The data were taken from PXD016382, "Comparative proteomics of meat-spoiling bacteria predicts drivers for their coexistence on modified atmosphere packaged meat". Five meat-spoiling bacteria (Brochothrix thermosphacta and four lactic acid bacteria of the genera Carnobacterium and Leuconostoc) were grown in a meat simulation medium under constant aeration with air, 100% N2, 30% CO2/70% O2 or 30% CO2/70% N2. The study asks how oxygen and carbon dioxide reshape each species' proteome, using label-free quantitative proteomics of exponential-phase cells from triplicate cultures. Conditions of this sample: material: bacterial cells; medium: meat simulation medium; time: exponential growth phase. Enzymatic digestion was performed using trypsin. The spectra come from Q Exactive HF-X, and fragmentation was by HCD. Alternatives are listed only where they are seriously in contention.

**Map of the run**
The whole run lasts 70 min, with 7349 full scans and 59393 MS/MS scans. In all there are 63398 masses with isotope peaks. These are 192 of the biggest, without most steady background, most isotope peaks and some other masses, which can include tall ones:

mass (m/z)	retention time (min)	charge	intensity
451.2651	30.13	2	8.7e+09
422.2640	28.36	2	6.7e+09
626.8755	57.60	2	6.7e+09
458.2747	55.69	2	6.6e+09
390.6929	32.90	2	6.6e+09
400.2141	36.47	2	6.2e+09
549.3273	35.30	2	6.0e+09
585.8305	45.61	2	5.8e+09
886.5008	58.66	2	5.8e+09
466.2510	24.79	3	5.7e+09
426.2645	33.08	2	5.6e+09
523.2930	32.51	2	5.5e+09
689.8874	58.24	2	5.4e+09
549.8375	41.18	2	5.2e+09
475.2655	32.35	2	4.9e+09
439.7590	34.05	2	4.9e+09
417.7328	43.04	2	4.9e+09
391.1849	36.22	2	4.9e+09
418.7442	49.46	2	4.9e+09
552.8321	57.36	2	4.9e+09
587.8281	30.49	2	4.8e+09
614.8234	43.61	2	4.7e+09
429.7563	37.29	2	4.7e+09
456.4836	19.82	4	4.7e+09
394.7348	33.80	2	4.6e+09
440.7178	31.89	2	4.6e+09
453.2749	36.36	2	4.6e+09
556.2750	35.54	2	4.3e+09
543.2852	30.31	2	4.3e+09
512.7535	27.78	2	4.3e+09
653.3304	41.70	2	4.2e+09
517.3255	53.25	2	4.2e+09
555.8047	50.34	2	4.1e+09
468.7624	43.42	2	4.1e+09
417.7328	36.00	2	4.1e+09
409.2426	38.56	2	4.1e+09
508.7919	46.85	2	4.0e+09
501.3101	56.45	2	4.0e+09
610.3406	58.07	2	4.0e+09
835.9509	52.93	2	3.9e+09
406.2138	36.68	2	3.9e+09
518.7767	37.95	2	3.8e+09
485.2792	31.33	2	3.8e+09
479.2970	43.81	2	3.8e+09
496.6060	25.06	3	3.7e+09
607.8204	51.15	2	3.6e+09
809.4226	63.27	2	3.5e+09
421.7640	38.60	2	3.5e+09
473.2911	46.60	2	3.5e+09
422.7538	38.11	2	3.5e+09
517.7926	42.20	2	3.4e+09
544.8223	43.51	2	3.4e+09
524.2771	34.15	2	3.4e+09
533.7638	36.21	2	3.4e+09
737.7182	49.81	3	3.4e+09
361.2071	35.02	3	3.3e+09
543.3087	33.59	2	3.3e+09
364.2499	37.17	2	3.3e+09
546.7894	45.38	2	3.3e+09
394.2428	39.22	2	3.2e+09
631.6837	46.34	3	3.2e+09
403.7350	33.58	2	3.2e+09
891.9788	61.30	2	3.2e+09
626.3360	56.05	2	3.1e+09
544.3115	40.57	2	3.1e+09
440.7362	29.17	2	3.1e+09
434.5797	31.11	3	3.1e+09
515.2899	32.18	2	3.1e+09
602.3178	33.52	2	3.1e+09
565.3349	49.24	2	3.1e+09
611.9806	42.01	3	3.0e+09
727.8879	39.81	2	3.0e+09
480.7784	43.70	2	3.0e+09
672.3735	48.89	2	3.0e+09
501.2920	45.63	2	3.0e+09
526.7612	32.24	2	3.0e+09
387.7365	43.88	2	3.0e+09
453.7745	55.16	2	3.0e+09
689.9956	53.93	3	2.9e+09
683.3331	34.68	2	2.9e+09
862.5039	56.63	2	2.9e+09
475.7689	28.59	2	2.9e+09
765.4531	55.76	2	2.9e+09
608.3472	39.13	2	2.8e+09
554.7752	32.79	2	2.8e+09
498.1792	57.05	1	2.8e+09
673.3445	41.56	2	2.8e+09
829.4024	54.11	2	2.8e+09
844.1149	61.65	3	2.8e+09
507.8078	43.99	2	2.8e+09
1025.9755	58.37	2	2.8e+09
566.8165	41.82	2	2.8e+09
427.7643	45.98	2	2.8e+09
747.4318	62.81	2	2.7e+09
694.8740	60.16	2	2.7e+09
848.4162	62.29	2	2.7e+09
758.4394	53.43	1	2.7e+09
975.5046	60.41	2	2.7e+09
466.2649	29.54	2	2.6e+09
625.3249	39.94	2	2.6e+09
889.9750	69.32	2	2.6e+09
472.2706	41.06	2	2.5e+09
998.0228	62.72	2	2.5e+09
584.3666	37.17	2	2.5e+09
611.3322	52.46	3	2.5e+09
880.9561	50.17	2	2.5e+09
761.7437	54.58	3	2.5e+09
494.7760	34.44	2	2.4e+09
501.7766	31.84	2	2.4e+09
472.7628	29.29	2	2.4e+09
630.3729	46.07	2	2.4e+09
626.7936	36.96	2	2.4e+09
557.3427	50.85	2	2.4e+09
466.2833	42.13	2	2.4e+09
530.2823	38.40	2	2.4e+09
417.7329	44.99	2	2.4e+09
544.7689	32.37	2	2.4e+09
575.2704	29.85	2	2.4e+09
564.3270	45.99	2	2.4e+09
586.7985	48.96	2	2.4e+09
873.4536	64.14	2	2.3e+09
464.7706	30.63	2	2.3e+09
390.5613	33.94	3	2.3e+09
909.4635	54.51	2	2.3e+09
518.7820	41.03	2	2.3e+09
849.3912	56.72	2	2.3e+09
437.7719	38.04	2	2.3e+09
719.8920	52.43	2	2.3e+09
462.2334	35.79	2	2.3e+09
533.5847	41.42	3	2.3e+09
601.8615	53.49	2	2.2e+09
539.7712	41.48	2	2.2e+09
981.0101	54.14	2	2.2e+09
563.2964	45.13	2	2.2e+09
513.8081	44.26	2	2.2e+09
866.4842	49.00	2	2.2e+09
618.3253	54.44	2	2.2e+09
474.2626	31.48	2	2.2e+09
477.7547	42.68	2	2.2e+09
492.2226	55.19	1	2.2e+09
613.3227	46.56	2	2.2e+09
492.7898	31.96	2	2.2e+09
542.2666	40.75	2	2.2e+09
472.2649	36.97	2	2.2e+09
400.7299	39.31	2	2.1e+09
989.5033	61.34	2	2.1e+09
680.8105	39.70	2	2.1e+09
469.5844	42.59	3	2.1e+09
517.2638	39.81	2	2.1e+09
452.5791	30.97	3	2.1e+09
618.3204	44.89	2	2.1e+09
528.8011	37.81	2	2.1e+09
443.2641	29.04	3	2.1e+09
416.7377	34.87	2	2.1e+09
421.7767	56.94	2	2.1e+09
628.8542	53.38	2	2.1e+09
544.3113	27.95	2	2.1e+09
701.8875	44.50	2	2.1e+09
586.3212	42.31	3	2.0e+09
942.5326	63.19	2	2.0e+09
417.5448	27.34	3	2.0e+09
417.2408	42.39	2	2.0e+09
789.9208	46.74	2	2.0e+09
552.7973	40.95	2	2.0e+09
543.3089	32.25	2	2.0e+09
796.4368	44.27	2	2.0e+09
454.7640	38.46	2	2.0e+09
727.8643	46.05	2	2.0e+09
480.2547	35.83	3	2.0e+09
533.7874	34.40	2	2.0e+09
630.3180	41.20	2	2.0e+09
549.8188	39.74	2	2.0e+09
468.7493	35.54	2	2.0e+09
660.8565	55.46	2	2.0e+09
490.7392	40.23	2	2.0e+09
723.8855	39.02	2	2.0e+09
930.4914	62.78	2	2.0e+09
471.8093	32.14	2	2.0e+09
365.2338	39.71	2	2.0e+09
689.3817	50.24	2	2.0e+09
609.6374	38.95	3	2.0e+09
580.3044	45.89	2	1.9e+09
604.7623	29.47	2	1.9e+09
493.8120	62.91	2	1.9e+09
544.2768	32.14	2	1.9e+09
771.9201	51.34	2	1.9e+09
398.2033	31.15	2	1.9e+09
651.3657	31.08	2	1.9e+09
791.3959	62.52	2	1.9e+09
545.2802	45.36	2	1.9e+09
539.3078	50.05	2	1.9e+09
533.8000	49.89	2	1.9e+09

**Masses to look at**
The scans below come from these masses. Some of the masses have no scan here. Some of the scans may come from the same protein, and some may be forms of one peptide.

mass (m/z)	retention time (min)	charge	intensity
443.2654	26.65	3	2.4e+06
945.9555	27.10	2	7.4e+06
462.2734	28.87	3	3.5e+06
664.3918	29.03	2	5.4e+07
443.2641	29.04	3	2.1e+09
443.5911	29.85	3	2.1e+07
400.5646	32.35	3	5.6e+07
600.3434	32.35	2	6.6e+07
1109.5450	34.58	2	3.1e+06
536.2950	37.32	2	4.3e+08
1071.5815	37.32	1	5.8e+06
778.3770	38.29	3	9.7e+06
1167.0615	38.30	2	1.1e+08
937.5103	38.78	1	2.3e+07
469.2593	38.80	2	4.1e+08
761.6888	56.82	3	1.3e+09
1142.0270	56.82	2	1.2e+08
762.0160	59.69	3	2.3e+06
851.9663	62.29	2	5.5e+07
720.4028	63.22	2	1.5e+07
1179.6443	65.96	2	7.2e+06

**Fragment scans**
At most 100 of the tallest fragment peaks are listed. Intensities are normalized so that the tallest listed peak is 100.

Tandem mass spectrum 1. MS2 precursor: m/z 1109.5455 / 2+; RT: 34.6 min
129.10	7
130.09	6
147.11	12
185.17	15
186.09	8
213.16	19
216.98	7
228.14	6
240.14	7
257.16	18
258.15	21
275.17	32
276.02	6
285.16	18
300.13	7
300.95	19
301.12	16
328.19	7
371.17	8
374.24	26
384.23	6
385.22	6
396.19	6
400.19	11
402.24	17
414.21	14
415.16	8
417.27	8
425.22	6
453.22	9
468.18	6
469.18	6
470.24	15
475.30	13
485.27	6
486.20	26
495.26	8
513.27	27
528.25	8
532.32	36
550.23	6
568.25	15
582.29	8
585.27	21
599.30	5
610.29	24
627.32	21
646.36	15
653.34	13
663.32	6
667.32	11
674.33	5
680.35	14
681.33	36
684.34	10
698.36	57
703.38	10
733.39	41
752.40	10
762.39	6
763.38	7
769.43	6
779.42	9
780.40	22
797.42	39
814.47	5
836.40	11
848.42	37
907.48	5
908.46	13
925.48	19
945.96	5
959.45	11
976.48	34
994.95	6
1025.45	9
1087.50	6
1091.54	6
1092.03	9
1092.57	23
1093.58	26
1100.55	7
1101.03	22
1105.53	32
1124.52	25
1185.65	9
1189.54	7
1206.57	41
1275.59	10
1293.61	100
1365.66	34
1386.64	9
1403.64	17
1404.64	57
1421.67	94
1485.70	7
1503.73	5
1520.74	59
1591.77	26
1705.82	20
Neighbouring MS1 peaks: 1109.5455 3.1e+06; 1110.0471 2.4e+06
Putative IDs:
#1 VLDGQNAVQSTEQDSNGTVQK - 0.99
Source protein: Phosphate-binding protein (C122C_0470, A0A9Q3SWW7)
Peak labels: 1293.61 [y12], 1421.67 [y13], 1520.74 [y14], 1404.64 [y13-NH3], 698.36 [b7], 1206.57 [y11], 733.39 [y7], 797.42 [b8], 848.42 [y8], 681.33 [b7-NH3], 532.32 [y5], 976.48 [y9], 275.17 [y2], 1105.53 [y10], 513.27 [b5], 1591.77 [y15], 374.24 [y3], 610.29 [b6-NH3], 780.40 [b8-NH3], 1101.03 [precursor-NH3²⁺], 258.15 [y2-NH3], 627.32 [b6], 1705.82 [y16], 925.48 [b9], 213.16 [b2], 285.16 [internal NAV], 257.16 [y2-H2O], 301.12 [internal DGQ], 185.17 [a2], 646.36 [y6], 680.35 [b7-H2O], 414.21 [internal LDGQ], 908.46 [b9-NH3], 475.30 [y4], 147.11 [y1], 959.45 [y9-NH3], 1275.59 [y12-H2O], 779.42 [b8-H2O], 371.17 [internal GQNA], 186.09 [internal GQ], 495.26 [b5-H2O], 415.16 [internal DGQN], 1100.55 [precursor-H2O²⁺], 300.13 [internal GQN], 328.19 [b3], 1485.70 [b14], 129.10 [y1-H2O], 1189.54 [y11-NH3], 130.09 [y1-NH3], 769.43 [a8], 228.14 [internal VQ], 385.22 [b4], 994.95 [y19-NH3²⁺], 907.48 [b9-H2O], 945.96 [y18²⁺]

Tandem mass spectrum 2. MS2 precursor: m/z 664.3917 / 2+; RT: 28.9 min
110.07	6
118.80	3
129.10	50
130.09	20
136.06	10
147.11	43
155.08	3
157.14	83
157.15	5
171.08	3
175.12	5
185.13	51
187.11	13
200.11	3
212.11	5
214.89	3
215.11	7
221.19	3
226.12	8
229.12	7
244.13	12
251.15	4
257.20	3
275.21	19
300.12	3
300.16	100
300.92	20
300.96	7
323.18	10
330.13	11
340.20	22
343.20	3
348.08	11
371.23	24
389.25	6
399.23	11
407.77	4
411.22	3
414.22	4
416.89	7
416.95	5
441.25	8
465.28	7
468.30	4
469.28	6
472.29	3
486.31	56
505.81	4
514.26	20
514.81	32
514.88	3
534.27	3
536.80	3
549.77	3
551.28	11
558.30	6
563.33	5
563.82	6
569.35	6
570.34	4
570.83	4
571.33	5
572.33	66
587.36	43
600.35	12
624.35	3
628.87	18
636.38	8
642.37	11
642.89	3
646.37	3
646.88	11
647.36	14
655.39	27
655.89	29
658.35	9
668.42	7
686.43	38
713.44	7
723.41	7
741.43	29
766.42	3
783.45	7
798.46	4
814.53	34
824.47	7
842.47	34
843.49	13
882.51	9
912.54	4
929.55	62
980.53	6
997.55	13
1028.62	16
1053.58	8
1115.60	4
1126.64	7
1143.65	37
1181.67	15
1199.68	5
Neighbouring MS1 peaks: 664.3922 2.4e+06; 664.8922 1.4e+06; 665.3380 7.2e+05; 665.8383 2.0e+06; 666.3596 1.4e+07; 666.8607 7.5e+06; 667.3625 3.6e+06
Putative IDs:
#1 ALDVDKVTPNKK - 0.99
Source protein: Phosphate-binding protein (C122C_0470, A0A9Q3SWW7)
Peak labels: 300.16 [b3], 157.14 [a2], 572.33 [y10²⁺], 929.55 [y8], 486.31 [y4], 185.13 [b2], 129.10 [y1-H2O], 587.36 [y5], 147.11 [y1], 686.43 [y6], 1143.65 [y10], 842.47 [b8], 814.53 [y7], 514.81 [y9²⁺], 655.89 [precursor-H2O²⁺ 13C], 741.43 [b7], 655.39 [precursor-H2O²⁺], 371.23 [a4], 340.20 [internal PNK], 514.26 [b5], 130.09 [y1-NH3], 275.21 [y2], 628.87 [y11²⁺], 1028.62 [y9], 1181.67 [b11], 187.11 [internal DV-CO], 244.13 [internal DK], 399.23 [b4], 330.13 [internal DVD], 441.25 [internal TPNK], 668.42 [y6-H2O], 229.12 [internal LD], 723.41 [b7-H2O], 465.28 [y8²⁺], 215.11 [internal DV], 824.47 [b8-H2O], 569.35 [y5-H2O], 389.25 [y3], 469.28 [y4-NH3], 563.33 [y10-H2O²⁺], 212.11 [internal PN], 468.30 [y4-H2O], 912.54 [y8-NH3], 505.81 [y9-H2O²⁺], 407.77 [y7²⁺], 257.20 [y2-H2O], 343.20 [internal VDK], 624.35 [b6-H2O]

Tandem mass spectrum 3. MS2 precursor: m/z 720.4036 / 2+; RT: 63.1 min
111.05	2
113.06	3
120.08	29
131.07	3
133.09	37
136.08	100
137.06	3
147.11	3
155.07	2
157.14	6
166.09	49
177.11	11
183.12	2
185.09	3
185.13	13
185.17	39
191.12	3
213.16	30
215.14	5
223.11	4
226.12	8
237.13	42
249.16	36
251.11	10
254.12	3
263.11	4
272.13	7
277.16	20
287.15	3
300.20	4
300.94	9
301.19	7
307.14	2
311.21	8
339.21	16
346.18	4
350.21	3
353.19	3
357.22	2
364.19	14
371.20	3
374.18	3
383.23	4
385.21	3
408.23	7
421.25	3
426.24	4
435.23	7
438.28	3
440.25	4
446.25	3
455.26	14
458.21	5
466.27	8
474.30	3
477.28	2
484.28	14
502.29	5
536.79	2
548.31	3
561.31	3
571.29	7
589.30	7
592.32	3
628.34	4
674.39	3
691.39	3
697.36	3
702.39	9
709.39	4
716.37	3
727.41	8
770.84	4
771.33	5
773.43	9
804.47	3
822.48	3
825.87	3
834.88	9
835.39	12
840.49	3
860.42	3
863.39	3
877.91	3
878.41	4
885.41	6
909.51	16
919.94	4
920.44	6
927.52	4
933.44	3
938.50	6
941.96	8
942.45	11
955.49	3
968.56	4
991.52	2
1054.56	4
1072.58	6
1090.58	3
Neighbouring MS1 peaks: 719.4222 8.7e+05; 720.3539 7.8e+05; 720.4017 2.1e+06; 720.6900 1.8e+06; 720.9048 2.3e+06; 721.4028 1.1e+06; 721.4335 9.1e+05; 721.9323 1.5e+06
Putative IDs:
#1 IVSTTPGAISYLAF - 0.99
Source protein: Phosphate-binding protein (C122C_0470, A0A9Q3SWW7)
Peak labels: 136.08 [imm Y], 166.09 [y1], 237.13 [y2], 185.17 [a2], 249.16 [internal YL-CO], 213.16 [b2], 120.08 [imm F], 277.16 [internal YL], 339.21 [internal PGAI], 909.51 [b10-H2O], 484.28 [b5-H2O], 364.19 [internal ISY], 185.13 [internal AI], 251.11 [internal SY], 226.12 [internal PGA], 727.41 [b8], 435.23 [internal AISY], 589.30 [internal PGAISY], 157.14 [internal AI-CO], 1072.58 [b11-H2O], 502.29 [b5], 383.23 [b4-H2O], 426.24 [internal PGAIS], 300.20 [b3], 223.11 [internal SY-CO], 927.52 [b10], 709.39 [b8-H2O], 346.18 [internal ISY-H2O], 822.48 [b9-H2O], 840.49 [b9], 350.21 [y3], 474.30 [a5], 477.28 [internal ISYL]

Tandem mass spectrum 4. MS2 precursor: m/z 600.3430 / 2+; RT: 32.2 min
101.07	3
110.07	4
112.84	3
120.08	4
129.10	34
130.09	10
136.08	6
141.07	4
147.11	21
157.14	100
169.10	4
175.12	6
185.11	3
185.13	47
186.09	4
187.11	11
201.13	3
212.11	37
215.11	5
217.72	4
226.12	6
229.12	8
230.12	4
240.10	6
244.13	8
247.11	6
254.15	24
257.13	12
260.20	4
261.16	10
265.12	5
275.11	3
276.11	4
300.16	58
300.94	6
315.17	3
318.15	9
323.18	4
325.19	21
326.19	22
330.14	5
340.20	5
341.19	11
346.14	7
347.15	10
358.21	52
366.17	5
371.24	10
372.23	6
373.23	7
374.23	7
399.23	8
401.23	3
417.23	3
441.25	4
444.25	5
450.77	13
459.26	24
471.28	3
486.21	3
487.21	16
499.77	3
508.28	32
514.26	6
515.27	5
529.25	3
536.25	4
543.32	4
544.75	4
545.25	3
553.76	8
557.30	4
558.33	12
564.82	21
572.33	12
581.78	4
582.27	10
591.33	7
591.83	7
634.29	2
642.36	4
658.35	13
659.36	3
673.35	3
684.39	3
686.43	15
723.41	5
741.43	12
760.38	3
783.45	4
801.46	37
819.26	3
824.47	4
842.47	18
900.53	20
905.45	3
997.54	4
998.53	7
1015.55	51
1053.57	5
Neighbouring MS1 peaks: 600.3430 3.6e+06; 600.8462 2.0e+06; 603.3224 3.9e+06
Relative to scan 2, the neutral mass is about 128.10 Da lighter. Recurring here: that scan's b2, b3, b4, b5, b7, b8 and y1. Shifted by that mass: that scan's b11 to 1053.57 (b10 here), y3 to 261.16 (y2 here), y4 to 358.21 (y3 here), y5 to 459.26 (y4 here), y6 to 558.33 (y5 here).
Putative IDs:
#1 ALDVDKVTPNK - 0.99
Source protein: Phosphate-binding protein (C122C_0470, A0A9Q3SWW7)
Peak labels: 157.14 [a2], 300.16 [b3], 358.21 [y3], 1015.55 [y9], 185.13 [b2], 801.46 [y7], 212.11 [internal PN], 129.10 [y1-H2O], 508.28 [y9²⁺], 459.26 [y4], 147.11 [y1], 564.82 [y10²⁺], 900.53 [y8], 842.47 [b8], 686.43 [y6], 450.77 [y8²⁺], 558.33 [y5], 741.43 [b7], 187.11 [internal DV-CO], 341.19 [y3-NH3], 371.24 [a4], 261.16 [y2], 130.09 [y1-NH3], 244.13 [y2-NH3], 399.23 [b4], 229.12 [internal LD], 591.83 [precursor-NH3²⁺], 998.53 [y9-NH3], 514.26 [b5], 340.20 [y3-H2O], 215.11 [internal DV], 444.25 [internal DKVT], 723.41 [b7-H2O], 1053.57 [b10], 330.14 [internal DVD], 997.54 [y9-H2O], 783.45 [y7-H2O], 642.36 [b6], 441.25 [y4-H2O], 201.13 [internal VT], 401.23 [y7²⁺], 499.77 [y9-NH3²⁺]

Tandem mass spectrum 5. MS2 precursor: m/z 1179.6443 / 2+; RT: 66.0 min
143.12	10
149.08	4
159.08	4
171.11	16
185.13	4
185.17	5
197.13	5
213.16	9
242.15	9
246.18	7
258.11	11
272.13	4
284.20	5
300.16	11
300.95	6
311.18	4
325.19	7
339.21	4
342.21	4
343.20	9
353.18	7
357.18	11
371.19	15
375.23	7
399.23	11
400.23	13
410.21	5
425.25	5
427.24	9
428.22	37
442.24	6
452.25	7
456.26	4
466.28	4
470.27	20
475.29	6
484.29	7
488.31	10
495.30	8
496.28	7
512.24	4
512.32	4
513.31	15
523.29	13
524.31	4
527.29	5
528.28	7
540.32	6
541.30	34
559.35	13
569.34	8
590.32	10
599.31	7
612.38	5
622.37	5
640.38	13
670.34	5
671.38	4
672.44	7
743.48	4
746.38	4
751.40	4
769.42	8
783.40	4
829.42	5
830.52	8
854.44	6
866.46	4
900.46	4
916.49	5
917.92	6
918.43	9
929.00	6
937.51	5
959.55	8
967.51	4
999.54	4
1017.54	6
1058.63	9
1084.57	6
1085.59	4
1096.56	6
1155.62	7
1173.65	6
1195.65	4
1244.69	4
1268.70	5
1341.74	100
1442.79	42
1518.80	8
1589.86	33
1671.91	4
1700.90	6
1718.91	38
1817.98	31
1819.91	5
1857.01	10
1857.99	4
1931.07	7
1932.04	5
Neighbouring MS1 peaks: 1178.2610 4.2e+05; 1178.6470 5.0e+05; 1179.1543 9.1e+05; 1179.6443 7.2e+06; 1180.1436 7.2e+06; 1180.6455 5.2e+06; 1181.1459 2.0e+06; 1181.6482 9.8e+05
Putative IDs:
#1 AVANAIVEFTPADVESALALEVK isolated at M+1 - 0.90
Source protein: Elongation factor Ts (tsf, A0A9Q3T072)
Peak labels: 1341.74 [y13], 1442.79 [y14], 1718.91 [y16], 1589.86 [y15], 1817.98 [y17], 171.11 [b2], 559.35 [y5], 523.29 [b6-NH3], 143.12 [a2], 488.31 [y4], 427.24 [b5], 343.20 [internal SALA], 213.16 [internal IV], 1058.63 [y10], 242.15 [b3], 830.52 [y8], 959.55 [y9], 672.44 [y6], 375.23 [y3], 1931.07 [y18], 246.18 [y2], 1173.65 [y11], 1700.90 [y16-H2O], 540.32 [b6], 185.17 [internal IV-CO], 410.21 [b5-NH3], 622.37 [b7-NH3], 284.20 [internal AIV], 512.24 [internal PADVE], 671.38 [y13²⁺], 159.08 [internal SA], 743.48 [y7], 1244.69 [y12], 185.13 [internal AI], 751.40 [b8-NH3], 342.21 [internal IVE], 512.32 [a6]

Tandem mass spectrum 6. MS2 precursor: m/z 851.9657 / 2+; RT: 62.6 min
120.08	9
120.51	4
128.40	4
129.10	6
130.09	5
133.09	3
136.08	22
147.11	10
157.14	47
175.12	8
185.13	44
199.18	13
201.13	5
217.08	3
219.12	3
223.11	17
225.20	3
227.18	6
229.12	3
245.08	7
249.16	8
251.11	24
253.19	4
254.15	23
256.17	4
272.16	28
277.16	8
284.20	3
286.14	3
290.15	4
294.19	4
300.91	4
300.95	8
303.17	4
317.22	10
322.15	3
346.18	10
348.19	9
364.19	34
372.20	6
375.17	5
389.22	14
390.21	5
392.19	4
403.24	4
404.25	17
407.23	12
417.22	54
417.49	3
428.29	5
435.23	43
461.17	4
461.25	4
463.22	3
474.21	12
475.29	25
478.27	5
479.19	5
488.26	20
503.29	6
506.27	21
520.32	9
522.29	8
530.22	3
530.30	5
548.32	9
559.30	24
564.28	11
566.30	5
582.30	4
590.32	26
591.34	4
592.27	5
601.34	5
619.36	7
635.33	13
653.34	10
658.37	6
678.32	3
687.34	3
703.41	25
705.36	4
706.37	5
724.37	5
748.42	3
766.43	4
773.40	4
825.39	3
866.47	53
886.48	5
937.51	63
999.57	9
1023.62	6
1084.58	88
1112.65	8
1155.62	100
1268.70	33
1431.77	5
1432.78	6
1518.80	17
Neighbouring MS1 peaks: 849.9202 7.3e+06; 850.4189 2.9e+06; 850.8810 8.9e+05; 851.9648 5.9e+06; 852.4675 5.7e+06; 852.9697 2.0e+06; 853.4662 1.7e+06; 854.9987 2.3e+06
Putative IDs:
#1 AISYLAFAYLDASGIK - 0.99
Source protein: Phosphate-binding protein (C122C_0470, A0A9Q3SWW7)
Peak labels: 1155.62 [y11], 1084.58 [y10], 937.51 [y9], 417.22 [b4-H2O], 866.47 [y8], 157.14 [a2], 185.13 [b2], 435.23 [b4], 364.19 [internal ISY], 1268.70 [y12], 272.16 [b3], 590.32 [y6], 703.41 [y7], 475.29 [y5], 251.11 [internal SY], 254.15 [b3-H2O], 136.08 [imm Y], 1518.80 [y14], 223.11 [internal SY-CO], 404.25 [y4], 407.23 [a4], 346.18 [internal ISY-H2O], 317.22 [y3], 147.11 [y1], 548.32 [b5], 348.19 [internal YLA], 520.32 [a5], 120.08 [imm F], 277.16 [internal YL], 249.16 [internal YL-CO], 619.36 [b6], 129.10 [y1-H2O], 1432.78 [y13 13C], 530.30 [b5-H2O], 1431.77 [y13], 201.13 [internal IS], 130.09 [y1-NH3], 601.34 [b6-H2O], 766.43 [b7], 403.24 [internal LAFA], 392.19 [internal YLD], 290.15 [internal AFA], 463.22 [internal AYLD], 748.42 [b7-H2O], 229.12 [internal LD], 219.12 [internal AF]

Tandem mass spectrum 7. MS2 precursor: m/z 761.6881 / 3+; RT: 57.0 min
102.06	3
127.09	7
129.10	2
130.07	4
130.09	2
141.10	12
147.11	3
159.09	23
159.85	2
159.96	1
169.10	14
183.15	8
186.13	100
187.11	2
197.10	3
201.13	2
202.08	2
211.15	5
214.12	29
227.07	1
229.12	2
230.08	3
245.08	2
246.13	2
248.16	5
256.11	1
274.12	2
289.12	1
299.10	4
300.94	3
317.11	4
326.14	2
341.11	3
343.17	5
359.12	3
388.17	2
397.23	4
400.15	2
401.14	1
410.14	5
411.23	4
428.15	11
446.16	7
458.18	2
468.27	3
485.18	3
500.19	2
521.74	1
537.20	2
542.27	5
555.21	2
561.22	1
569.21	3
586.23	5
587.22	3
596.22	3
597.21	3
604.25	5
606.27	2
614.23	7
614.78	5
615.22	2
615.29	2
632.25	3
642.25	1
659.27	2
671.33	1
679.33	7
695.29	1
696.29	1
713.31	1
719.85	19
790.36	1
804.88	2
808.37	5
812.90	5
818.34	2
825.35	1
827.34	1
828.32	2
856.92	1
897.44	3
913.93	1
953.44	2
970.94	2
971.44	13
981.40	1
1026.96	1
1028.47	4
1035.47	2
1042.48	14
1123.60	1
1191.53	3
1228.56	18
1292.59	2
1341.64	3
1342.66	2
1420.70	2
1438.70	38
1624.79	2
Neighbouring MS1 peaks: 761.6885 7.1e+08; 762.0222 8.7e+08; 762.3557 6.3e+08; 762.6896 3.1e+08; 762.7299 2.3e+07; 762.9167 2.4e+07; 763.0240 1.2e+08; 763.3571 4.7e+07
Putative IDs:
#1 NVEDNSWPIWAYEHMYTK - 0.99
Source protein: Phosphate-binding protein (C122C_0470, A0A9Q3SWW7)
Peak labels: 186.13 [a2], 1438.70 [y11], 214.12 [b2], 159.09 [imm W], 719.85 [y11²⁺], 1228.56 [y9], 1042.48 [y8], 971.44 [y7], 183.15 [internal PI-CO], 446.16 [internal EDNS], 679.33 [y5], 211.15 [internal PI], 248.16 [y2], 808.37 [y6], 812.90 [y12²⁺], 542.27 [y4], 343.17 [b3], 614.78 [y9²⁺], 317.11 [internal DNS], 397.23 [internal WPI], 411.23 [y3], 299.10 [internal DNS-H2O], 341.11 [internal EDN-H2O], 230.08 [internal DN], 147.11 [y1], 1341.64 [y10], 102.06 [imm E], 359.12 [internal EDN], 468.27 [internal PIWA], 197.10 [b2-NH3], 1035.47 [y16²⁺], 555.21 [b5-NH3], 274.12 [internal SW], 201.13 [internal VE-CO], 828.32 [b7-NH3], 245.08 [internal ED], 659.27 [b6], 229.12 [internal VE], 1420.70 [y11-H2O], 246.13 [internal SW-CO], 129.10 [y1-H2O], 326.14 [b3-NH3], 1624.79 [y12], 202.08 [internal NS], 606.27 [y9-NH3²⁺], 970.94 [y15²⁺], 388.17 [internal NSW], 130.09 [y1-NH3], 953.44 [y7-H2O], 1026.96 [y16-NH3²⁺], 227.07 [internal ED-H2O], 561.22 [internal YEHM], 642.25 [b6-NH3], 790.36 [y6-H2O], 521.74 [y8²⁺], 671.33 [y10²⁺], 827.34 [b7-H2O], 256.11 [internal SW-H2O]

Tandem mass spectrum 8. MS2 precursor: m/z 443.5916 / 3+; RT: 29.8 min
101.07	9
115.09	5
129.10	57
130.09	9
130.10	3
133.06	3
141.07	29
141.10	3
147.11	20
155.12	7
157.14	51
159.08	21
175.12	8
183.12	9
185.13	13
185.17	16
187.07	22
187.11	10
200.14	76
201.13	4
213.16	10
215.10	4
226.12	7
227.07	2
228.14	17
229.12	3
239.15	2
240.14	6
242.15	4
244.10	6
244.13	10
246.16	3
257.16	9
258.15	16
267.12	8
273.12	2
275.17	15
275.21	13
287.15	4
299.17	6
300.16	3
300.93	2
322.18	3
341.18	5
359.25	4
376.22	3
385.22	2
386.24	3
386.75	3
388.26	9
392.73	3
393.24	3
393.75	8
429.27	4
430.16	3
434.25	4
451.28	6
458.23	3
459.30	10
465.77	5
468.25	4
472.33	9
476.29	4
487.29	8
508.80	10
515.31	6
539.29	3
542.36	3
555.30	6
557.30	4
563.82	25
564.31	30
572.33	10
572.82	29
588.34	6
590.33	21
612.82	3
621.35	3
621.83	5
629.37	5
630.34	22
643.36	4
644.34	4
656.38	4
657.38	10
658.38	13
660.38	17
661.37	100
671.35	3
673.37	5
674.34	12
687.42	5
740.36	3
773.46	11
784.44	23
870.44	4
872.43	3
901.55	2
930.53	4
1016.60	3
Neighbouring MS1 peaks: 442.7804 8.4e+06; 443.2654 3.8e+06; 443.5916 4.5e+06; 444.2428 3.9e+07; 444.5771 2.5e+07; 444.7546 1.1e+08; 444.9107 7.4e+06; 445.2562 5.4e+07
Relative to scan 2, this peptide measures about 0.98 Da heavier. Shared peaks include scan 2's b2, b3, y1 and y2. Moved by the same mass, divided by the ion's charge: that scan's y4 to 487.29, y5 to 588.34, y6 to 687.42, y8 to 930.53, y8²⁺ to 465.77.
Putative IDs:
#1 ALDVDKVTPN[+0.9840]KK - 0.98
Source protein: Phosphate-binding protein (C122C_0470, A0A9Q3SWW7)
Peak labels: 129.10 [y1-H2O], 157.14 [a2], 564.31 [y10-NH3²⁺], 572.82 [y10²⁺], 563.82 [y10-H2O²⁺], 147.11 [y1], 275.21 [y2], 185.13 [b2], 187.11 [y3-NH3²⁺], 130.09 [y1-NH3], 487.29 [y4], 515.31 [y9²⁺], 588.34 [y5], 629.37 [y11²⁺], 687.42 [y6], 465.77 [y8²⁺], 930.53 [y8], 300.16 [b3]

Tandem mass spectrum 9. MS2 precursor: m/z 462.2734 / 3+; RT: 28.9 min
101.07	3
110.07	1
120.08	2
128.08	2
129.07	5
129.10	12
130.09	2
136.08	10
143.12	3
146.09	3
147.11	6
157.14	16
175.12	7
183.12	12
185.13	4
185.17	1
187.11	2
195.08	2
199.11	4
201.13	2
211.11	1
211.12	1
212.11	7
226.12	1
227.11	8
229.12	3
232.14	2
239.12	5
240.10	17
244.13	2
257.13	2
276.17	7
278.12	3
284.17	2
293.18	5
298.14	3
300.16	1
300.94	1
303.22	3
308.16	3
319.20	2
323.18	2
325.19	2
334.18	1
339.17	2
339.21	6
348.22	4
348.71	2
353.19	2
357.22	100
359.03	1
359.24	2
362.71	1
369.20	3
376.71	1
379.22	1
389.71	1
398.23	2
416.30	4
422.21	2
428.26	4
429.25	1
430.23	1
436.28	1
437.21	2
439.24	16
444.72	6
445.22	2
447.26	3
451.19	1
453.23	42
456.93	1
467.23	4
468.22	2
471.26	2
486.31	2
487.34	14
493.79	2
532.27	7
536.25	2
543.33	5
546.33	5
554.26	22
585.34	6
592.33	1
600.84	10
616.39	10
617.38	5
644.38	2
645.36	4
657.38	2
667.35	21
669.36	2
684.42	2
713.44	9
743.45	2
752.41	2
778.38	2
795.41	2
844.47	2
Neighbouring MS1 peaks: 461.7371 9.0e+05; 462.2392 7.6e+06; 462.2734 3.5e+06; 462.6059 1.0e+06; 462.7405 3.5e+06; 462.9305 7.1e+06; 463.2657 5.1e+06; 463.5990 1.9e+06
Putative IDs:
#1 ALDVDKVTPNK[+57.0215]K - 0.35
Source protein: Phosphate-binding protein (C122C_0470, A0A9Q3SWW7), if the peptide is right
Peak labels: 157.14 [a2], 129.10 [y1-H2O], 600.84 [y10²⁺], 147.11 [y1], 543.33 [y4], 185.13 [b2], 130.09 [y1-NH3], 657.38 [y11²⁺], 493.79 [y8²⁺], 644.38 [y5], 743.45 [y6], 436.28 [y7²⁺], 300.16 [b3], 592.33 [y10-NH3²⁺], 362.71 [b7-NH3²⁺], 429.25 [y3-NH3]

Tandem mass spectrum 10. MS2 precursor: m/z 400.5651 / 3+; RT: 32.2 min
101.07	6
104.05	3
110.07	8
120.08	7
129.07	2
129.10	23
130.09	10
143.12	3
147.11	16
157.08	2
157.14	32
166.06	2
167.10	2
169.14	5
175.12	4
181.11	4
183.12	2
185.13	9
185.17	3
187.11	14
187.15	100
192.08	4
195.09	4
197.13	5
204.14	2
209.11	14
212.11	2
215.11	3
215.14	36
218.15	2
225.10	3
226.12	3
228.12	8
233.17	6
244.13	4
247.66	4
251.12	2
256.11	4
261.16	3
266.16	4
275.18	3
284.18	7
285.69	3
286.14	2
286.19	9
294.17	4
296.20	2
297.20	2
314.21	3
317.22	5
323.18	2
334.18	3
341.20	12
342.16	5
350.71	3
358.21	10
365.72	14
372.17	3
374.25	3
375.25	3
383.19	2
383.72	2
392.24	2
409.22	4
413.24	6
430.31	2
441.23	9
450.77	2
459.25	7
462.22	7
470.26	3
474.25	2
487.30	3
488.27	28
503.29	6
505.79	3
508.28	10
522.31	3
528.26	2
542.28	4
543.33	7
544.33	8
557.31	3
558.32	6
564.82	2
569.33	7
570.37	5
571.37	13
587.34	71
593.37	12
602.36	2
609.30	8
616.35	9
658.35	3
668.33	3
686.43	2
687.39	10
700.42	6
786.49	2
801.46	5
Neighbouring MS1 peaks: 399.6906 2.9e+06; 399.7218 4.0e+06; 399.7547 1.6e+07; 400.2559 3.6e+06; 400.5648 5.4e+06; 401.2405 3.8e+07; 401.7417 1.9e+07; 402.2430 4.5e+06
The same neutral mass as scan 4, in a different charge state and at about the same time. The peaks in common include that scan's y3, y4, y5, y6, y7, y8²⁺, y9²⁺ and y10²⁺.
Putative IDs:
#1 ALDVDKVTPNK - 0.99
Source protein: Phosphate-binding protein (C122C_0470, A0A9Q3SWW7)
Peak labels: 157.14 [a2], 129.10 [y1-H2O], 147.11 [y1], 508.28 [y9²⁺], 130.09 [y1-NH3], 358.21 [y3], 185.13 [b2], 459.25 [y4], 558.32 [y5], 801.46 [y7], 244.13 [y2-NH3], 470.26 [b9²⁺], 261.16 [y2], 564.82 [y10²⁺], 450.77 [y8²⁺], 686.43 [y6]
Looks chimeric with: TLVFGHK, charge 2, m/z 401.24; its peaks: 215.14 [b2], 284.18 [y2], 314.21 [b3], 341.20 [y3], 488.27 [y4], 587.34 [y5], 700.42 [y6]

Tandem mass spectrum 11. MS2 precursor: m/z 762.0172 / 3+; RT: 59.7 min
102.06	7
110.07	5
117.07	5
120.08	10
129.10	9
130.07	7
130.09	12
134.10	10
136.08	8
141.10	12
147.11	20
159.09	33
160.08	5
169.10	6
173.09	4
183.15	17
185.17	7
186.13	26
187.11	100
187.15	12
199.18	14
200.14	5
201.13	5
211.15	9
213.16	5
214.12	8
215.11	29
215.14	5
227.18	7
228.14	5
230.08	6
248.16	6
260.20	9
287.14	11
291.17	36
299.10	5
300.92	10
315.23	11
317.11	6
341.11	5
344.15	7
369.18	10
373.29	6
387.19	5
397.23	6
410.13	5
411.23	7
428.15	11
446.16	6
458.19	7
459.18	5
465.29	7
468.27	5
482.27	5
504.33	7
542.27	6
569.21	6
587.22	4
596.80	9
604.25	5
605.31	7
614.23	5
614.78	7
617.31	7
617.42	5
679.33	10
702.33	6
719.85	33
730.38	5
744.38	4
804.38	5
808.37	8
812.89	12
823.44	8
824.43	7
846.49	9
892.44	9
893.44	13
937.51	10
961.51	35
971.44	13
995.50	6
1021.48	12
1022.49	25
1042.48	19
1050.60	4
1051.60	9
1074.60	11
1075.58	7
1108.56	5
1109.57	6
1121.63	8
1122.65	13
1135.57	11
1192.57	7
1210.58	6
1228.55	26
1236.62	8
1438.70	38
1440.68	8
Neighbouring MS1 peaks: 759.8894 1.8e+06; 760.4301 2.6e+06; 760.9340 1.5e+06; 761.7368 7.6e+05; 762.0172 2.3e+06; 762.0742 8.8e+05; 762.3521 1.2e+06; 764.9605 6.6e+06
Compared with scan 7, this peptide measures about 0.99 Da heavier. Shared peaks include scan 7's y6, y7, y8, y9, y9²⁺, y11, y11²⁺ and y12²⁺. Moved by the same mass: scan 7's b2 to 215.11, b3 to 344.15.
Putative IDs:
#1 N[+0.9840]VEDNSWPIWAYEHMYTK - 0.95
Source protein: Phosphate-binding protein (C122C_0470, A0A9Q3SWW7)
Peak labels: 187.11 [a2], 1438.70 [y11], 719.85 [y11²⁺], 159.09 [imm W], 215.11 [b2], 1228.55 [y9], 147.11 [y1], 1042.48 [y8], 971.44 [y7], 130.09 [y1-NH3], 812.89 [y12²⁺], 679.33 [y5], 129.10 [y1-H2O], 136.08 [imm Y], 808.37 [y6], 614.78 [y9²⁺], 344.15 [b3], 411.23 [y3], 102.06 [imm E], 317.11 [internal DNS], 248.16 [y2], 397.23 [internal WPI], 446.16 [internal EDNS], 542.27 [y4], 110.07 [imm H], 459.18 [b4], 804.38 [y12-NH3²⁺], 299.10 [internal DNS-H2O], 468.27 [internal PIWA]

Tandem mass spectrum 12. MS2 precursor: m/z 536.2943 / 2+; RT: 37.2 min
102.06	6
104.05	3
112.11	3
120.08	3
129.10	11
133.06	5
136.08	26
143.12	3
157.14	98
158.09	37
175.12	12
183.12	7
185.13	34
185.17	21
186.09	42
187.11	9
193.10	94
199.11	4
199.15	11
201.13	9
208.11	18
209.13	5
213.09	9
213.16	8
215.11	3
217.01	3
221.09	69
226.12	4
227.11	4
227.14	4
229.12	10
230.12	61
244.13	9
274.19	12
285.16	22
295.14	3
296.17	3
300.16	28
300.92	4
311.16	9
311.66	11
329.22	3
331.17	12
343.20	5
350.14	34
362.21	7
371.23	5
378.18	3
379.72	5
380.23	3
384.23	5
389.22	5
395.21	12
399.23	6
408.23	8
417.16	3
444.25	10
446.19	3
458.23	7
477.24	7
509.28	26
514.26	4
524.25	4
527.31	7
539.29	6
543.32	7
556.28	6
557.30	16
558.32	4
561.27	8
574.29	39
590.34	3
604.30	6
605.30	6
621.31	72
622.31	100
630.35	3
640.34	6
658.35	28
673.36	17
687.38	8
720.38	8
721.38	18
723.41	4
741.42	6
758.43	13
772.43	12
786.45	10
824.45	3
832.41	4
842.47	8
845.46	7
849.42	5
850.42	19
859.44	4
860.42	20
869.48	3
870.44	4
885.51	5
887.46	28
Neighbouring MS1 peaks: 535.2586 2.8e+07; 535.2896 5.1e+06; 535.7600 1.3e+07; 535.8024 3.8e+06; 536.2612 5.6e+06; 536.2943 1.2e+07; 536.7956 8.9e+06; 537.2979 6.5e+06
Against scan 4, the neutral mass is about 128.10 Da lighter. The peaks in common include that scan's b2, b3, b4, b5, b7 and b8. Shifted by that mass: scan 4's y2 to 133.06 (y1 here), y3 to 230.12 (y2 here), y4 to 331.17 (y3 here), y7 to 673.36 (y6 here), y8 to 772.43 (y7 here).
Putative IDs:
#1 ALDVDKVTPN - 0.99
Source protein: Phosphate-binding protein (C122C_0470, A0A9Q3SWW7)
Peak labels: 157.14 [a2], 230.12 [y2], 185.13 [b2], 300.16 [b3], 887.46 [y8], 673.36 [y6], 331.17 [y3], 772.43 [y7], 444.25 [internal DKVT], 213.09 [y2-NH3], 842.47 [b8], 362.21 [b7-H2O²⁺], 458.23 [internal DVDK], 741.42 [b7], 399.23 [b4], 133.06 [y1], 371.23 [a4], 343.20 [internal VDK], 514.26 [b5], 870.44 [y8-NH3], 723.41 [b7-H2O], 329.22 [internal KVT], 824.45 [b8-H2O]

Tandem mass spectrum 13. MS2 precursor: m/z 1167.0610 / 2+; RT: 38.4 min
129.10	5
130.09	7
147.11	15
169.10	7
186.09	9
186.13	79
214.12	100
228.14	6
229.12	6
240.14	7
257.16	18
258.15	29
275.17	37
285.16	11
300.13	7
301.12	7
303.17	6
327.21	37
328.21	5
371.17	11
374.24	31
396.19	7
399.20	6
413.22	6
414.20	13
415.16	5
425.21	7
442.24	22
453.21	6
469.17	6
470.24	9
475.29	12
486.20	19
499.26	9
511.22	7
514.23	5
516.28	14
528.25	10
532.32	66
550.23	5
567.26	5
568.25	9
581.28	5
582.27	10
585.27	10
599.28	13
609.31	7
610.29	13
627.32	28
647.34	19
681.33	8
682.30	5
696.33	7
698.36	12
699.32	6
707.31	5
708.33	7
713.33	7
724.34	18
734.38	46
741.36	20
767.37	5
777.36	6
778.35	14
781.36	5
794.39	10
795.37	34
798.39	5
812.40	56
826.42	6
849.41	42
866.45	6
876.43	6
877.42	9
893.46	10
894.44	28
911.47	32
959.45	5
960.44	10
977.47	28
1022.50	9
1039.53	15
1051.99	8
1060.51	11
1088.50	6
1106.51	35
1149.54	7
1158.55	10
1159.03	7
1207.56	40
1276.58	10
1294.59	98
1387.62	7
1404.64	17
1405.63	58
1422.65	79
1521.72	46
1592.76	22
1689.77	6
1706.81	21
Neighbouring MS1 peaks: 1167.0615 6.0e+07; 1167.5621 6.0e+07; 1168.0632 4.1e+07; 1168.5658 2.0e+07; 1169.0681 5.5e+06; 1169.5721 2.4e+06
Relative to scan 1, the neutral mass is about 115.03 Da heavier. Shared peaks include scan 1's y1, y2, y3, y4 and y5. Moved by the same mass: that scan's y15 to 1706.81 (y16 here).
Putative IDs:
#1 NVLDGQNAVQSTEQDSN[+0.9840]GTVQK - 0.99
Source protein: Phosphate-binding protein (C122C_0470, A0A9Q3SWW7)
Peak labels: 214.12 [b2], 1294.59 [y12], 1422.65 [y13], 186.13 [a2], 532.32 [y5], 1405.63 [y13-NH3], 812.40 [b8], 734.38 [y7], 1521.72 [y14], 849.41 [y8], 1207.56 [y11], 327.21 [b3], 275.17 [y2], 1106.51 [y10], 795.37 [b8-NH3], 911.47 [b9], 374.24 [y3], 258.15 [y2-NH3], 977.47 [y9], 894.44 [b9-NH3], 627.32 [b6], 442.24 [b4], 1592.76 [y15], 1706.81 [y16], 741.36 [b7], 647.34 [y6], 257.16 [y2-H2O], 724.34 [b7-NH3], 1404.64 [y13-H2O], 1039.53 [b10], 147.11 [y1], 414.20 [internal LDGQ], 610.29 [b6-NH3], 475.29 [y4], 1060.51 [y20²⁺], 371.17 [internal GQNA], 285.16 [internal NAV], 960.44 [y9-NH3], 1158.55 [precursor-NH3²⁺], 794.39 [b8-H2O], 1276.58 [y12-H2O], 893.46 [b9-H2O], 1022.50 [b10-NH3], 186.09 [internal GQ], 499.26 [b5], 1051.99 [y20-NH3²⁺], 425.21 [b4-NH3], 301.12 [internal DGQ], 609.31 [b6-H2O], 130.09 [y1-NH3], 300.13 [internal GQN], 1088.50 [y10-H2O], 413.22 [internal QNAV], 229.12 [internal LD], 1689.77 [y16-NH3], 228.14 [internal VQ], 129.10 [y1-H2O], 415.16 [internal DGQN], 959.45 [y9-H2O]

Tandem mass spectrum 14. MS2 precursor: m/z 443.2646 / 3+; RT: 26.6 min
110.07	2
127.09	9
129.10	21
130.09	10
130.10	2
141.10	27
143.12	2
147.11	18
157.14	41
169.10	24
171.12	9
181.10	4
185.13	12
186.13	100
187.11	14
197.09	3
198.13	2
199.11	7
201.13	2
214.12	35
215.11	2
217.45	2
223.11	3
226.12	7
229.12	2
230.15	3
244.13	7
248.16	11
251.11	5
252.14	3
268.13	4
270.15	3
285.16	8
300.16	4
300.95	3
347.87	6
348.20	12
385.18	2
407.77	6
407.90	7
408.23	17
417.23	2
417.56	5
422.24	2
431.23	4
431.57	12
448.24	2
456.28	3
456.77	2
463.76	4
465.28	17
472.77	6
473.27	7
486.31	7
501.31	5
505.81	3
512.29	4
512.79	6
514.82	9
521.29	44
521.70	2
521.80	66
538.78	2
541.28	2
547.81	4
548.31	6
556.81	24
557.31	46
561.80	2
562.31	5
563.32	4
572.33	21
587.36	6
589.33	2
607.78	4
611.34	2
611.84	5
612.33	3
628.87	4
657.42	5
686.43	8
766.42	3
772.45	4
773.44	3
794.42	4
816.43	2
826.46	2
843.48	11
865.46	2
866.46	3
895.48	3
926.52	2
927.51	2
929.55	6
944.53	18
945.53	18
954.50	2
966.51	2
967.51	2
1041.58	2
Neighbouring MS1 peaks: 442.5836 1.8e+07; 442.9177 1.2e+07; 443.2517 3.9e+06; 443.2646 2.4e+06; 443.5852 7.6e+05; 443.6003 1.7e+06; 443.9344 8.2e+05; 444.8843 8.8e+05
The same neutral mass as scan 2, in a different charge state, but 2 min earlier. Recurring here: scan 2's y5, y6, y7²⁺, y8, y8²⁺, y9²⁺, y10²⁺ and y11²⁺.
Putative IDs:
#1 ALDVDKVTPNKK - 0.99
Source protein: Phosphate-binding protein (C122C_0470, A0A9Q3SWW7)
Peak labels: 157.14 [a2], 129.10 [y1-H2O], 572.33 [y10²⁺], 147.11 [y1], 465.28 [y8²⁺], 185.13 [b2], 130.09 [y1-NH3], 514.82 [y9²⁺], 686.43 [y6], 486.31 [y4], 929.55 [y8], 407.77 [y7²⁺], 587.36 [y5], 563.32 [y10-H2O²⁺], 628.87 [y11²⁺], 300.16 [b3], 505.81 [y9-H2O²⁺], 456.28 [y8-H2O²⁺], 456.77 [y8-NH3²⁺]
Looks chimeric with: NVAPTADRPGVTK, charge 3, m/z 442.58; its peaks: 214.12 [b2], 248.16 [y2], 285.16 [b3], 501.31 [y5], 657.42 [y6], 843.48 [y8], 944.53 [y9], 1041.58 [y10]

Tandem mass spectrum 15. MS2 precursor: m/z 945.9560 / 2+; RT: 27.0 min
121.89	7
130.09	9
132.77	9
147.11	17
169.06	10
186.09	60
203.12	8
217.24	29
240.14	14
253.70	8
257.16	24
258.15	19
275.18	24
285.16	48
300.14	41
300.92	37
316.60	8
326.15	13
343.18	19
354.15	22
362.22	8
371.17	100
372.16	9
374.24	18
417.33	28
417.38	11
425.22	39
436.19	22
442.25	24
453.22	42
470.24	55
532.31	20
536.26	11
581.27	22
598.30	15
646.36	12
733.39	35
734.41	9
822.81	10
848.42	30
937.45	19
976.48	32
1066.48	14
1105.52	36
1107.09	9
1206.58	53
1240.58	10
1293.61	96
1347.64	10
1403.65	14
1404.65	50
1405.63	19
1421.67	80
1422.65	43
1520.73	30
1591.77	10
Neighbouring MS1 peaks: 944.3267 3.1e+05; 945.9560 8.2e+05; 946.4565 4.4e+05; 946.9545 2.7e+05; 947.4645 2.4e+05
Against scan 1, this peptide measures about 327.18 Da lighter. The peaks in common include that scan's y8, y9, y10, y11, y12, y13, y14 and y15. Shifted by that mass: scan 1's b5 to 186.09 (b2 here), b6 to 300.14 (b3 here), b7 to 371.17 (b4 here), b8 to 470.24 (b5 here), b9 to 598.30 (b6 here).
Putative IDs:
#1 GQNAVQSTEQDSNGTVQK - 0.99
Source protein: Phosphate-binding protein (C122C_0470, A0A9Q3SWW7)
Peak labels: 371.17 [b4], 1293.61 [y12], 1421.67 [y13], 186.09 [b2], 470.24 [b5], 1206.58 [y11], 1404.65 [y13-NH3], 285.16 [internal NAV], 453.22 [b5-NH3], 300.14 [b3], 1105.52 [y10], 733.39 [y7], 976.48 [y9], 848.42 [y8], 1520.73 [y14], 442.25 [a5], 257.16 [y2-H2O], 275.18 [y2], 354.15 [b4-NH3], 581.27 [b6-NH3], 532.31 [y5], 343.18 [a4], 258.15 [y2-NH3], 937.45 [precursor-NH3²⁺], 374.24 [y3], 147.11 [y1], 598.30 [b6], 1403.65 [y13-H2O], 646.36 [y6], 1591.77 [y15], 169.06 [b2-NH3], 130.09 [y1-NH3]

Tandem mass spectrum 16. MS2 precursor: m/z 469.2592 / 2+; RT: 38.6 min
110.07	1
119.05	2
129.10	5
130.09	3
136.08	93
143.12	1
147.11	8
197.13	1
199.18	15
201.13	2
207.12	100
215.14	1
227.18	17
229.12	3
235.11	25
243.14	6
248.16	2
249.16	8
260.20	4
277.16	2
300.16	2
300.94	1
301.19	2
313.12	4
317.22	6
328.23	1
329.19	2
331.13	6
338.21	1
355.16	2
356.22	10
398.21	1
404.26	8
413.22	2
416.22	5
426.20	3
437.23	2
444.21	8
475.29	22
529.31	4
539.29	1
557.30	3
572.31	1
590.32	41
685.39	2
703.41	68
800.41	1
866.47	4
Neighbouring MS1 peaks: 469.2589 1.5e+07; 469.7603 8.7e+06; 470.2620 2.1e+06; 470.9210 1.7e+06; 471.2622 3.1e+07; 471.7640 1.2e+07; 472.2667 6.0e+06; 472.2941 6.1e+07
Relative to scan 6, this peptide measures about 765.41 Da lighter. Recurring here: that scan's y1, y3, y4, y5, y6, y7 and y8.
Putative IDs:
#1 AYLDASGIK - 0.99
Source protein: Phosphate-binding protein (C122C_0470, A0A9Q3SWW7)
Peak labels: 207.12 [a2], 136.08 [imm Y], 703.41 [y7], 590.32 [y6], 235.11 [b2], 475.29 [y5], 147.11 [y1], 404.26 [y4], 249.16 [internal YL-CO], 317.22 [y3], 331.13 [internal DASG], 129.10 [y1-H2O], 866.47 [y8], 260.20 [y2], 130.09 [y1-NH3], 229.12 [internal LD], 685.39 [y7-H2O], 277.16 [internal YL], 329.19 [internal ASGI], 201.13 [internal LD-CO], 300.16 [internal LDA], 572.31 [y6-H2O]

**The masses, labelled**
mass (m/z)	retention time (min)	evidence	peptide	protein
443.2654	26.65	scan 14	ALDVDKVTPNKK	Phosphate-binding protein (A0A9Q3SWW7)
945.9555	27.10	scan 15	GQNAVQSTEQDSNGTVQK	Phosphate-binding protein (A0A9Q3SWW7)
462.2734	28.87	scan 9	ALDVDKVTPNK[+57.0215]K (only a guess)	Phosphate-binding protein (A0A9Q3SWW7), if the peptide is right
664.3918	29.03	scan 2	ALDVDKVTPNKK	Phosphate-binding protein (A0A9Q3SWW7)
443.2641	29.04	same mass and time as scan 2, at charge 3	ALDVDKVTPNKK	Phosphate-binding protein (A0A9Q3SWW7)
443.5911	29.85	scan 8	ALDVDKVTPN[+0.9840]KK	Phosphate-binding protein (A0A9Q3SWW7)
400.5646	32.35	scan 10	ALDVDKVTPNK	Phosphate-binding protein (A0A9Q3SWW7)
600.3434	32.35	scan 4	ALDVDKVTPNK	Phosphate-binding protein (A0A9Q3SWW7)
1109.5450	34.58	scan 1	VLDGQNAVQSTEQDSNGTVQK	Phosphate-binding protein (A0A9Q3SWW7)
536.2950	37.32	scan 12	ALDVDKVTPN	Phosphate-binding protein (A0A9Q3SWW7)
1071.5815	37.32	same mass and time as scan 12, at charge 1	ALDVDKVTPN	Phosphate-binding protein (A0A9Q3SWW7)
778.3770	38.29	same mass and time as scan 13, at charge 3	NVLDGQNAVQSTEQDSN[+0.9840]GTVQK	Phosphate-binding protein (A0A9Q3SWW7)
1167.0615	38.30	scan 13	NVLDGQNAVQSTEQDSN[+0.9840]GTVQK	Phosphate-binding protein (A0A9Q3SWW7)
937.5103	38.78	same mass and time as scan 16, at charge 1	AYLDASGIK	Phosphate-binding protein (A0A9Q3SWW7)
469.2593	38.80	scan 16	AYLDASGIK	Phosphate-binding protein (A0A9Q3SWW7)
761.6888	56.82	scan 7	NVEDNSWPIWAYEHMYTK	Phosphate-binding protein (A0A9Q3SWW7)
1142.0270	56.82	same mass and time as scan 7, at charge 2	NVEDNSWPIWAYEHMYTK	Phosphate-binding protein (A0A9Q3SWW7)
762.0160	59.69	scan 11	N[+0.9840]VEDNSWPIWAYEHMYTK	Phosphate-binding protein (A0A9Q3SWW7)
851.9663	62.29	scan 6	AISYLAFAYLDASGIK	Phosphate-binding protein (A0A9Q3SWW7)
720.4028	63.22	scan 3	IVSTTPGAISYLAF	Phosphate-binding protein (A0A9Q3SWW7)
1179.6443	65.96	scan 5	AVANAIVEFTPADVESALALEVK isolated at M+1	tsf

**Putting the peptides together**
- Scans 1, 2, 3, 4, 6, 7, 8, 10, 11, 12, 13, 14, 15 and 16: 10 peptides of Phosphate-binding protein (C122C_0470, A0A9Q3SWW7). These scans cover residues 179-253 of its 301 residues. Scan 9 may belong here too.